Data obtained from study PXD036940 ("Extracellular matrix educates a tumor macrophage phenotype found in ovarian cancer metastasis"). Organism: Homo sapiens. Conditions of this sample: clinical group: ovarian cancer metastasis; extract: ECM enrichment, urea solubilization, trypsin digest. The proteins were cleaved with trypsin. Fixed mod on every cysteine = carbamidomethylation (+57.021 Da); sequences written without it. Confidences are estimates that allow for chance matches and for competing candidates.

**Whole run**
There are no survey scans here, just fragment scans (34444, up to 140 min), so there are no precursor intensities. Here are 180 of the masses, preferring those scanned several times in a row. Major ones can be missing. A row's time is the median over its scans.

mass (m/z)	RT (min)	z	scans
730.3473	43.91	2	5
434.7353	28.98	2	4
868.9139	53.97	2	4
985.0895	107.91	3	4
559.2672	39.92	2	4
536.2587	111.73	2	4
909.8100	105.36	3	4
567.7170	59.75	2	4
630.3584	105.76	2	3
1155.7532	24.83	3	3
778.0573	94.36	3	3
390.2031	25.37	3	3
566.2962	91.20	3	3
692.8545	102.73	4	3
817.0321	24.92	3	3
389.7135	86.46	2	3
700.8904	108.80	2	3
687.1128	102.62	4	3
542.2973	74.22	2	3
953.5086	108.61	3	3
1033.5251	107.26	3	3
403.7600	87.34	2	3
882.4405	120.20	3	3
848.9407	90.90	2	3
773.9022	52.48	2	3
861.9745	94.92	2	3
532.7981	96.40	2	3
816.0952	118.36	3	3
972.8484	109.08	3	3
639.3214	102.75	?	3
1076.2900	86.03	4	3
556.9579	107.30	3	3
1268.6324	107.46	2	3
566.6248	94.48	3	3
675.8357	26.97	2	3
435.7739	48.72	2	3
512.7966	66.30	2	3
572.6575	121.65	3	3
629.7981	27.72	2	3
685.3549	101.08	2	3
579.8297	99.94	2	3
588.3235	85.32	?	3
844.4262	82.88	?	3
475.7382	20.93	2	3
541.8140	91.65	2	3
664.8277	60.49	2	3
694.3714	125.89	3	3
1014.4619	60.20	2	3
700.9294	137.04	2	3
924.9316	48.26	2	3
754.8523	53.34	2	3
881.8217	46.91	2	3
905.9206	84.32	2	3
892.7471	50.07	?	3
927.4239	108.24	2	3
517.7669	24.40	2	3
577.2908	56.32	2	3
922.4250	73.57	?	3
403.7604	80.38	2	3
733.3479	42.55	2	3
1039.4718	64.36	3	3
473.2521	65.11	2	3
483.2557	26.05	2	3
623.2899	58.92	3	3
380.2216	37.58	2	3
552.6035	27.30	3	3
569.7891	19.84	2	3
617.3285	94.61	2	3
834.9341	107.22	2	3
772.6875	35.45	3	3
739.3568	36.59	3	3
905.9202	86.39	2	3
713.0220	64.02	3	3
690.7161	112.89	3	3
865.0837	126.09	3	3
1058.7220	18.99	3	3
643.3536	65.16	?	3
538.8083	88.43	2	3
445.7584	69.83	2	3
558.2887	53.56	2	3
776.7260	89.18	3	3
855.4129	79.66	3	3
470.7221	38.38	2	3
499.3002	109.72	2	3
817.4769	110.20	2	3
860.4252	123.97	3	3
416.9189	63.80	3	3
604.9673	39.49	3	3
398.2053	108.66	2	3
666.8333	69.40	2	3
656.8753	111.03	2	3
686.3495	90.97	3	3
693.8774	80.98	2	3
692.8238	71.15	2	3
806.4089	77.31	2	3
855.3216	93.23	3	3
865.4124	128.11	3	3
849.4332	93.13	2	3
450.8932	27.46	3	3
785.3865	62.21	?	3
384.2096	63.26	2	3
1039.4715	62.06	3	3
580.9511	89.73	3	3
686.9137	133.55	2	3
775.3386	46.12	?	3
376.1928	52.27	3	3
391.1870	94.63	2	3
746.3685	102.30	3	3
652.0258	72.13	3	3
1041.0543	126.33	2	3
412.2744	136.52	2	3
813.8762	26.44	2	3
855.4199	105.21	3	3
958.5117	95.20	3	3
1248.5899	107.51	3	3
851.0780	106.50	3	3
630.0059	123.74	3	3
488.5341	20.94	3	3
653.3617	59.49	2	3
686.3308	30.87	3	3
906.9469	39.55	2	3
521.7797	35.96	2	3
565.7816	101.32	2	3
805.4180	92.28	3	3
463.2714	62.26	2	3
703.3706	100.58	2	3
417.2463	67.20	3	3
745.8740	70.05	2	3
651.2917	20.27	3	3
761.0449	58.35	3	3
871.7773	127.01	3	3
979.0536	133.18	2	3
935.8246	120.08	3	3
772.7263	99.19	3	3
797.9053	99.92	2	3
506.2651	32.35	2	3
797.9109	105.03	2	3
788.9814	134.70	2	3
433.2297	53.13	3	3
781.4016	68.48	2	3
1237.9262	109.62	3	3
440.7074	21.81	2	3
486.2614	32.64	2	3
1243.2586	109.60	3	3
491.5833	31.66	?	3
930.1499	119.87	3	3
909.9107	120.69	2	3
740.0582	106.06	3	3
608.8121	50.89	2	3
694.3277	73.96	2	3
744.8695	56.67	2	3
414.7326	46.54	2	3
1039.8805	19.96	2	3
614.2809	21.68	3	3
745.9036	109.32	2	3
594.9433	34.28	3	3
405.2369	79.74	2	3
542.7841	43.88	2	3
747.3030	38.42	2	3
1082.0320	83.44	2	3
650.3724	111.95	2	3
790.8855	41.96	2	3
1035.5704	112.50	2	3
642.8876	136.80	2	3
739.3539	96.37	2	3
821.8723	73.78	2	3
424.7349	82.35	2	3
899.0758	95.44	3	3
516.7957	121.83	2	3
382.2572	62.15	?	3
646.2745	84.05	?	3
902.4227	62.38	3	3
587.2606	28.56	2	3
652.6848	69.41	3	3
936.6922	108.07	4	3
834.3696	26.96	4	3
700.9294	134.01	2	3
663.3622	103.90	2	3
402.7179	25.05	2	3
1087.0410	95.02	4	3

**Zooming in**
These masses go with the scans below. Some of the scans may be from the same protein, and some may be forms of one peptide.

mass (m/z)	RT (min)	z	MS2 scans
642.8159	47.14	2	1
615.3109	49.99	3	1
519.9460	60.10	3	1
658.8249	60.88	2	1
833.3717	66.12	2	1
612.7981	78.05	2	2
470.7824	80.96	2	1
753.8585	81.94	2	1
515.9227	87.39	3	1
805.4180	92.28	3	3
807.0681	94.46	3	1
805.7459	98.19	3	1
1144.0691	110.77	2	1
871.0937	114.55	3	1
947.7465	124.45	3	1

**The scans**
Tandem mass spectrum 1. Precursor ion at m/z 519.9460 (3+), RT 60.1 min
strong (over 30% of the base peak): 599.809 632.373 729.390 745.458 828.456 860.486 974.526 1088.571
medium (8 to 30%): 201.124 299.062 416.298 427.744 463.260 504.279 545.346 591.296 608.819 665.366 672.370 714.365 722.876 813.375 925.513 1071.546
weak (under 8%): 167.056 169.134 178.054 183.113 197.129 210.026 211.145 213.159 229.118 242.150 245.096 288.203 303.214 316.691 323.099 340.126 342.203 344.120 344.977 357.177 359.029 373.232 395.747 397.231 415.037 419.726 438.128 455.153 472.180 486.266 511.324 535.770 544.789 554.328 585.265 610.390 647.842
Likeliest peptide: LDLQNNDISELRK
Est. probability: 99%
Ion assignments: y9 at 1088.571 | y5 at 632.373 | y6 at 745.458 | y10-H2O²⁺ at 599.809 | y7 at 860.486 | y8 at 974.526 | y9-NH3 at 1071.546 | y12-NH3²⁺ at 714.365 | y3 at 416.298 | y12²⁺ at 722.876 | y11²⁺ at 665.366 | y4 at 545.346 | b7 at 813.375 | a2 at 201.124 | y10²⁺ at 608.819 | b2 at 229.118 | y9²⁺ at 544.789 | internal LQ at 242.150 | internal QNND at 472.180 | internal SELR at 486.266 | internal NND at 344.120 | y6²⁺ at 373.232 | y2 at 303.214 | internal DLQ at 357.177 | y5²⁺ at 316.691 | b3 at 342.203

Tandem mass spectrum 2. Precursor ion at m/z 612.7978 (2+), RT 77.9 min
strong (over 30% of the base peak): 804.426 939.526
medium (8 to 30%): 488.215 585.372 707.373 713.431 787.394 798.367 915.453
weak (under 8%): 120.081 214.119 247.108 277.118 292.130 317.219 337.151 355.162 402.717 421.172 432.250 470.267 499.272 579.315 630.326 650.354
Likeliest peptide: SGFEPGAFDGLK
Est. probability: 99%
Ion assignments: y8 at 804.426 | y8-NH3 at 787.394 | y7 at 707.373 | y9-H2O at 915.453 | internal PGAFD at 488.215 | imm. F at 120.081 | y5 at 579.315 | y8²⁺ at 402.717 | b3 at 292.130 | y6 at 650.354 | y3 at 317.219 | internal FE at 277.118 | y4 at 432.250 | internal EPGA at 355.162 | b4 at 421.172

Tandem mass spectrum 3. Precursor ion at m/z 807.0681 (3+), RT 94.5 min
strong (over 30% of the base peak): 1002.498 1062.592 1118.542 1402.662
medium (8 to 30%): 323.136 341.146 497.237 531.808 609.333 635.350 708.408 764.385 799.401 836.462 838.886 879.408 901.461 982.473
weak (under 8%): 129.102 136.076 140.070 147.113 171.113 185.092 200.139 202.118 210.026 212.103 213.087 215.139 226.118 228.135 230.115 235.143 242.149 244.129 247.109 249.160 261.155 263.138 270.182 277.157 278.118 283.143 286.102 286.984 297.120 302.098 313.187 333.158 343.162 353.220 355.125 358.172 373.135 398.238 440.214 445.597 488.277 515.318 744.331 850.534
Likeliest peptide: QTQVGIVQYGEN[Deamidated]VTHEFNLNK
Est. probability: 85%
Ion assignments: y12 at 1402.662 | y8 at 1002.498 | y7 at 901.461 | b8-H2O at 836.462 | b5-NH3 at 497.237 | b6-H2O at 609.333 | y6 at 764.385 | y14-NH3²⁺ at 838.886 | b7-H2O at 708.408 | b3-NH3 at 341.146 | y5 at 635.350 | internal QV at 228.135 | b4-NH3 at 440.214 | y2 at 261.155 | b2-H2O at 212.103 | imm. Y at 136.076 | b3 at 358.172 | y4 at 488.277 | internal QVGI at 398.238 | y1 at 147.113 | y1-H2O at 129.102 | b2 at 230.115 | internal VGI at 270.182 | y2-NH3 at 244.129 | internal GEN[Deamidated] at 302.098 | internal GI at 171.113 | b2-NH3 at 213.087 | a2 at 202.118 | internal QV-CO at 200.139

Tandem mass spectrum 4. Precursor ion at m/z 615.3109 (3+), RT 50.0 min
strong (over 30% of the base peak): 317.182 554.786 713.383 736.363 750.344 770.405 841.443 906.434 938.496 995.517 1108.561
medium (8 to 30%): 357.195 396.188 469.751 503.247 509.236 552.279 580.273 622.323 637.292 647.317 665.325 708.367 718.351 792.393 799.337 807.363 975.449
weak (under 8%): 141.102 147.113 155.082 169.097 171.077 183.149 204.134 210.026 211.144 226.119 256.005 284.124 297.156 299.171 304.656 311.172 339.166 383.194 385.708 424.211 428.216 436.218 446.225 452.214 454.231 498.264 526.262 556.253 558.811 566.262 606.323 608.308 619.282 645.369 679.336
Likeliest peptide: VGP[Oxidation]P[Oxidation]GPAGAP[Oxidation]GPAGPLGEP[Oxidation]GK
Est. probability: 55%
Lower-ranked matches: VGPP[Oxidation]GP[Oxidation]AGAP[Oxidation]GPAGPLGEP[Oxidation]GK, 15%
Ion assignments, taking the likeliest candidate: y8 at 770.405 | b11 at 906.434 | y7 at 713.383 | b9 at 736.363 | y12 at 1108.561 | y9 at 841.443 | y12²⁺ at 554.786 | y3 at 317.182 | y10 at 938.496 | y11 at 995.517 | y10²⁺ at 469.751 | y5 at 503.247 | b8 at 665.325 | b9-H2O at 718.351 | internal P[Oxidation]P[Oxidation]GPAG at 509.236 | y7²⁺ at 357.195 | a9 at 708.367 | internal P[Oxidation]GPAG at 396.188 | b8-H2O at 647.317 | b7 at 608.308 | internal P[Oxidation]GPA at 339.166 | internal P[Oxidation]P[Oxidation]GPA at 452.214 | y11²⁺ at 498.264 | internal GP[Oxidation] at 171.077 | y4-H2O at 428.216 | internal GPA at 226.119 | y8²⁺ at 385.708 | y3-H2O at 299.171 | internal PA at 169.097 | y4 at 446.225 | internal GP[Oxidation]P[Oxidation] at 284.124 | internal PL-CO at 183.149 | y1 at 147.113 | internal PL at 211.144 | y2 at 204.134 | internal PAGA at 297.156 | internal PA-CO at 141.102 | b4 at 383.194 | internal GP at 155.082

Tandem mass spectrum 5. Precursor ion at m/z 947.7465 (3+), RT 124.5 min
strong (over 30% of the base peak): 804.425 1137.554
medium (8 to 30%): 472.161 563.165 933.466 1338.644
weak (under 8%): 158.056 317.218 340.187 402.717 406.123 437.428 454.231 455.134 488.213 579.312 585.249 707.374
Likeliest peptide: [Carbamyl]-NMNCIEMGGNPLENSGFEPGAFDGLK
Est. probability: 40%
Ion assignments: y8 at 804.425 | y11 at 1137.554 | y9 at 933.466 | y13 at 1338.644 | b4 at 563.165 | internal PGAFD at 488.213 | y7 at 707.374 | y5 at 579.312 | internal PLE at 340.187 | y3 at 317.218 | b1 at 158.056 | y8²⁺ at 402.717 | internal NPLE at 454.231 | internal MNC at 406.123

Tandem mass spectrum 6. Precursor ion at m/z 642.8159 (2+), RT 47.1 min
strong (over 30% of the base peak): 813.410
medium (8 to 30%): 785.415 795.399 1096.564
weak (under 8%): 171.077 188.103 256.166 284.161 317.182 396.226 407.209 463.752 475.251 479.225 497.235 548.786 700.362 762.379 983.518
Likeliest peptide: GMP[Oxidation]GLP[Oxidation]GPAGTP[Oxidation]GK
Est. probability: 75%
Ion assignments: y9 at 813.410 | y12 at 1096.564 | y9-H2O at 795.399 | y12²⁺ at 548.786 | y11 at 983.518 | y9²⁺ at 407.209 | internal P[Oxidation]GL at 284.161 | y8 at 700.362 | internal P[Oxidation]GPAGT at 497.235 | internal P[Oxidation]G at 171.077 | y3 at 317.182 | y5 at 475.251 | y10²⁺ at 463.752

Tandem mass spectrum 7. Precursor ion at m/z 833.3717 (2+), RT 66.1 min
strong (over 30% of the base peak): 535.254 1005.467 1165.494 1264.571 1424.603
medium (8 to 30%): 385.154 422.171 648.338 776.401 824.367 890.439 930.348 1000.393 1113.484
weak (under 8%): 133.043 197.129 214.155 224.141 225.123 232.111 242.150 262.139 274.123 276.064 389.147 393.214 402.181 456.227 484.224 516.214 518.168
Likeliest peptide: QICVCDNGAILCDK
Est. probability: 99%
Ion assignments: y10 at 1165.494 | y12 at 1424.603 | y11 at 1264.571 | y4 at 535.254 | y9 at 1005.467 | parent-H2O²⁺ at 824.367 | b10-H2O at 1113.484 | y8 at 890.439 | b9-H2O at 1000.393 | y7 at 776.401 | y3 at 422.171 | b3-NH3 at 385.154 | y5 at 648.338 | b8-NH3 at 930.348 | a2 at 214.155 | b3 at 402.181 | b4-NH3 at 484.224 | y2 at 262.139 | imm. C(cam) at 133.043 | b2 at 242.150 | b2-H2O at 224.141 | internal IC at 274.123 | b2-NH3 at 225.123 | internal LCD at 389.147 | internal CD at 276.064

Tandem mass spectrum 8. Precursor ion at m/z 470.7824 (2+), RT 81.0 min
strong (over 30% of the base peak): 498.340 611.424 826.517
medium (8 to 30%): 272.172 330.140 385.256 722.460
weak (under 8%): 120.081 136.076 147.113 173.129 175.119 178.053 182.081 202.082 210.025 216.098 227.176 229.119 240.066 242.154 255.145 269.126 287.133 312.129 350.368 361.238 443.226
Likeliest peptide: [Carbamyl]-ASQIIIPR
Est. probability: 90%
Ion assignments: y5 at 611.424 | y4 at 498.340 | y7 at 826.517 | y3 at 385.256 | y2 at 272.172 | y6-NH3 at 722.460 | b3 at 330.140 | internal SQ at 216.098 | b4 at 443.226 | y2-NH3 at 255.145 | y1 at 175.119 | b3-H2O at 312.129 | b2 at 202.082 | internal II at 227.176

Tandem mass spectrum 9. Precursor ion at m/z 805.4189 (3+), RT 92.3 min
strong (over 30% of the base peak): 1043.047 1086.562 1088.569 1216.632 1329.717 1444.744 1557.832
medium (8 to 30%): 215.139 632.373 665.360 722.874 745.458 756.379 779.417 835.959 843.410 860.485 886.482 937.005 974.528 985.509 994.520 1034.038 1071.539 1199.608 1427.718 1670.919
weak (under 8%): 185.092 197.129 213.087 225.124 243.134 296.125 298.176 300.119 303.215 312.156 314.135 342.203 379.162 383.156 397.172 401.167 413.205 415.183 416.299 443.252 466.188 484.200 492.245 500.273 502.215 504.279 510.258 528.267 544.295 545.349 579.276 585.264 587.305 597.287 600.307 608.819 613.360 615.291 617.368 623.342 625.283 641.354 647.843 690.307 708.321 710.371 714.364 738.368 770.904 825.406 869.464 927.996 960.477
Compared with scan 1, the neutral mass is about 856.42 Da heavier. The peaks in common include scan 1's y5, y6, y7, y8, y9, y10²⁺, y11²⁺ and y12²⁺.
Likeliest peptide: EISPDTTLLDLQNNDISELRK
Est. probability: 99%
Ion assignments: y12 at 1444.744 | y13 at 1557.832 | y9 at 1088.569 | y11 at 1329.717 | y10 at 1216.632 | y18²⁺ at 1043.047 | y19²⁺ at 1086.562 | y10-NH3 at 1199.608 | y12-NH3 at 1427.718 | y6 at 745.458 | y14 at 1670.919 | y16²⁺ at 937.005 | y8 at 974.528 | y13²⁺ at 779.417 | y5 at 632.373 | y17²⁺ at 994.520 | y15²⁺ at 886.482 | y14²⁺ at 835.959 | y9-NH3 at 1071.539 | y7 at 860.485 | y12²⁺ at 722.874 | y11²⁺ at 665.360 | y18-H2O²⁺ at 1034.038 | a2 at 215.139 | y17-H2O²⁺ at 985.509 | y16-H2O²⁺ at 927.996 | b3-H2O at 312.156 | internal PDTTLL at 641.354 | internal PDTTL at 528.267 | y10-NH3²⁺ at 600.307 | y13-NH3²⁺ at 770.904 | y3 at 416.299 | internal PDT at 314.135 | y12-NH3²⁺ at 714.364 | b2 at 243.134 | internal SPD at 300.119 | internal PD at 213.087 | y10²⁺ at 608.819 | internal PDTT at 415.183 | b2-H2O at 225.124 | internal PDT-H2O at 296.125 | internal LLD at 342.203 | b6-H2O at 625.283 | internal SPDT at 401.167 | internal ISPD at 413.205 | internal SP at 185.092 | internal TLLD at 443.252 | internal ISP at 298.176 | y2 at 303.215

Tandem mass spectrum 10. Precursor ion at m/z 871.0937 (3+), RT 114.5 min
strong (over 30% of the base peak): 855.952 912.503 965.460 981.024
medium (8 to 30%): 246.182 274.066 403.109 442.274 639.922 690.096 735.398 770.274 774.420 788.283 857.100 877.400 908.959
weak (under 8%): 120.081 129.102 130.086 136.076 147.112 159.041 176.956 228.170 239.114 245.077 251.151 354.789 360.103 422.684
Likeliest peptide: [Carbamyl]-DDEFTHLYTLIVRPDNTYEVK
Est. probability: 90%
Ion assignments: y15²⁺ at 912.503 | y14²⁺ at 855.952 | y16²⁺ at 981.024 | y8 at 965.460 | y13²⁺ at 774.420 | b3 at 403.109 | b6-H2O at 770.274 | b6 at 788.283 | b2 at 274.066 | y2 at 246.182 | y1 at 147.112 | y1-NH3 at 130.086 | internal HL at 251.151 | y1-H2O at 129.102 | internal DE at 245.077 | imm. Y at 136.076 | internal TH at 239.114 | y2-H2O at 228.170 | b1 at 159.041 | imm. F at 120.081

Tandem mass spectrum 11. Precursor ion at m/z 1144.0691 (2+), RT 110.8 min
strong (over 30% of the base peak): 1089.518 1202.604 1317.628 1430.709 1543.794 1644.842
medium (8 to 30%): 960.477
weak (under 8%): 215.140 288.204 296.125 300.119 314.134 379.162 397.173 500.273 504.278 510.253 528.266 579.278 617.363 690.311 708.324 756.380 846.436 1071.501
Compared with scan 9, the neutral mass is about 127.11 Da lighter. Moved by the same mass: that scan's y10 to 1089.518 (y9 here), y11 to 1202.604 (y10 here), y12 to 1317.628 (y11 here), y13 to 1430.709 (y12 here), y14 to 1543.794 (y13 here).
Likeliest peptide: EISPDTTLLDLQ[Deamidated]NNDISELR
Est. probability: 95%
Ion assignments: y11 at 1317.628 | y12 at 1430.709 | y13 at 1543.794 | y10 at 1202.604 | y9 at 1089.518 | y14 at 1644.842 | y8 at 960.477 | y5 at 617.363 | y7 at 846.436 | y4 at 504.278 | y9-H2O at 1071.501 | internal PDT at 314.134 | y2 at 288.204 | internal PDTTL at 528.266 | a2 at 215.140 | internal SPD at 300.119 | internal PDT-H2O at 296.125

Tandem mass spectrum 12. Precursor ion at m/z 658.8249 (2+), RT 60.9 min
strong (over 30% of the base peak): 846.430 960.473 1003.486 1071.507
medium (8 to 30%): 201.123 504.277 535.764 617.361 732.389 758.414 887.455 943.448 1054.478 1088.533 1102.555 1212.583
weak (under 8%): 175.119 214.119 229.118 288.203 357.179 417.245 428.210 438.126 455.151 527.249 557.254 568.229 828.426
Against scan 11, the neutral mass is about 970.49 Da lighter. Recurring here: that scan's y2, y4, y5, y7 and y8.
Likeliest peptide: DLQNNDISELR
Est. probability: 99%
Ion assignments: y8 at 960.473 | y9-NH3 at 1071.507 | y7 at 846.430 | y5 at 617.361 | y9 at 1088.533 | y4 at 504.277 | y6 at 732.389 | y8-NH3 at 943.448 | y9-H2O²⁺ at 535.764 | a2 at 201.123 | y7-H2O at 828.426 | y2 at 288.203 | y3 at 417.245 | b2 at 229.118 | y1 at 175.119 | b3 at 357.179

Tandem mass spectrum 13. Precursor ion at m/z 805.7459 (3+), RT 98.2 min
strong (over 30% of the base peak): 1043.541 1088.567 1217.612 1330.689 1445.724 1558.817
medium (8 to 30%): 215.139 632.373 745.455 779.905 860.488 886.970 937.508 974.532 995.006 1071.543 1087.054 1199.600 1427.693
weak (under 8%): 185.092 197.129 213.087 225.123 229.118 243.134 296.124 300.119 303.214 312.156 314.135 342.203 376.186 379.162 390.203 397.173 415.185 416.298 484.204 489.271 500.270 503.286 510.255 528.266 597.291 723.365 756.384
Compared with scan 9, the neutral mass is about 0.98 Da heavier. Recurring here: that scan's b2, y2, y3, y5, y6, y7, y8 and y9. Moved by the same mass, divided by the ion's charge: scan 9's y10 to 1217.612, y11 to 1330.689, y12 to 1445.724, y12²⁺ to 723.365, y13 to 1558.817.
Likeliest peptide: EISPDTTLLDLQ[Deamidated]NNDISELRK
Est. probability: 95%
Ion assignments: y12 at 1445.724 | y13 at 1558.817 | y9 at 1088.567 | y10 at 1217.612 | y11 at 1330.689 | y18²⁺ at 1043.541 | y12-H2O at 1427.693 | y6 at 745.455 | y13²⁺ at 779.905 | y16²⁺ at 937.508 | y5 at 632.373 | y19²⁺ at 1087.054 | y8 at 974.532 | y15²⁺ at 886.970 | y7 at 860.488 | y10-H2O at 1199.600 | y9-NH3 at 1071.543 | y17²⁺ at 995.006 | a2 at 215.139 | y12²⁺ at 723.365 | b3-H2O at 312.156 | internal PDT at 314.135 | internal PDTTL at 528.266 | y3 at 416.298 | internal SPD at 300.119 | b2 at 243.134 | internal PD at 213.087 | internal PDTT at 415.185 | internal PDT-H2O at 296.124 | internal LD at 229.118 | internal LLD at 342.203 | internal SP at 185.092 | b2-H2O at 225.123 | y2 at 303.214

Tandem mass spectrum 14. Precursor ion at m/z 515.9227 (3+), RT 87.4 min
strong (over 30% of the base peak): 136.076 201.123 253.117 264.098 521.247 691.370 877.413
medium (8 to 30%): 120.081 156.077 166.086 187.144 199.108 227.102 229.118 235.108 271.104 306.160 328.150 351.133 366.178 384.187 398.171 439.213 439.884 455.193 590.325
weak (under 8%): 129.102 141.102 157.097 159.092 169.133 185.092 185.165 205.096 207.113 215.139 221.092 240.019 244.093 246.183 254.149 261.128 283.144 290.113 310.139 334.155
Likeliest peptide: DLPETLNELHLDH
Est. probability: 99%
Ion assignments: y7 at 877.413 | y4 at 521.247 | a2 at 201.123 | internal PE-CO at 199.108 | y3 at 384.187 | y2 at 271.104 | y3-H2O at 366.178 | internal PE at 227.102 | y11³⁺ at 439.884 | y7²⁺ at 439.213 | y1 at 156.077 | internal TL-CO at 187.144 | internal PET at 328.150 | b2 at 229.118 | internal PET-H2O at 310.139 | internal TL at 215.139 | internal NE at 244.093 | y4²⁺ at 261.128

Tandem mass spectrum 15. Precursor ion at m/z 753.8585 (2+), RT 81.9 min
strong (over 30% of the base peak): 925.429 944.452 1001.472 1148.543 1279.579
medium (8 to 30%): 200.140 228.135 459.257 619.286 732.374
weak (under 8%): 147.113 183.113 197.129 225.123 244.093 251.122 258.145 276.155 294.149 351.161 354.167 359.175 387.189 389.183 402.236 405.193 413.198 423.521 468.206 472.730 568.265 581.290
Likeliest peptide: NIMFGPDICGPGTK
Est. probability: 99%
Ion assignments: y10 at 1001.472 | y11 at 1148.543 | y12 at 1279.579 | y9 at 944.452 | y6 at 619.286 | y7 at 732.374 | a2 at 200.140 | b2 at 228.135 | y5 at 459.257 | b3 at 359.175 | y4 at 402.236 | y9²⁺ at 472.730 | y1 at 147.113

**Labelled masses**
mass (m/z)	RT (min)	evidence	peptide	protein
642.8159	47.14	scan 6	GMP[Oxidation]GLP[Oxidation]GPAGTP[Oxidation]GK (uncertain)	COL5A2, if the peptide is right
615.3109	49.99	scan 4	VGP[Oxidation]P[Oxidation]GPAGAP[Oxidation]GPAGPLGEP[Oxidation]GK (uncertain)	COL5A2, if the peptide is right
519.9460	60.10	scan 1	LDLQNNDISELRK	BGN
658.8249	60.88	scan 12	DLQNNDISELR	BGN
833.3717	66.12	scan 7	QICVCDNGAILCDK	COL5A2
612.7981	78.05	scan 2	SGFEPGAFDGLK	BGN
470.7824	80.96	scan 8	[Carbamyl]-ASQIIIPR	ITGA1
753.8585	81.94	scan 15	NIMFGPDICGPGTK	CALR
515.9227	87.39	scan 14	DLPETLNELHLDH	BGN
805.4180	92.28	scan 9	EISPDTTLLDLQNNDISELRK	BGN
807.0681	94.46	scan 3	QTQVGIVQYGEN[Deamidated]VTHEFNLNK	ITGA1
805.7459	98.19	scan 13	EISPDTTLLDLQ[Deamidated]NNDISELRK	BGN
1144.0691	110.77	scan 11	EISPDTTLLDLQ[Deamidated]NNDISELR	BGN
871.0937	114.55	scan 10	[Carbamyl]-DDEFTHLYTLIVRPDNTYEVK	CALR
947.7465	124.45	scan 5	[Carbamyl]-NMNCIEMGGNPLENSGFEPGAFDGLK (only a guess)	BGN, if the peptide is right

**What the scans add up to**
- Scans 1, 2, 9, 11, 12, 13 and 14: 6 peptides of Biglycan (BGN, P21810). These scans cover residues 87-107, 198-209 and 226-238 of its 368 residues. Scan 5 may belong here too.
- Scans 3 and 8: 2 peptides of Integrin alpha-1 (ITGA1, P56199). These scans cover residues 206-226 and 410-417 of its 1179 residues.
- Scans 10 and 15: 2 peptides of Calreticulin (CALR, P27797). These scans cover residues 129-142 and 165-185 of its 417 residues.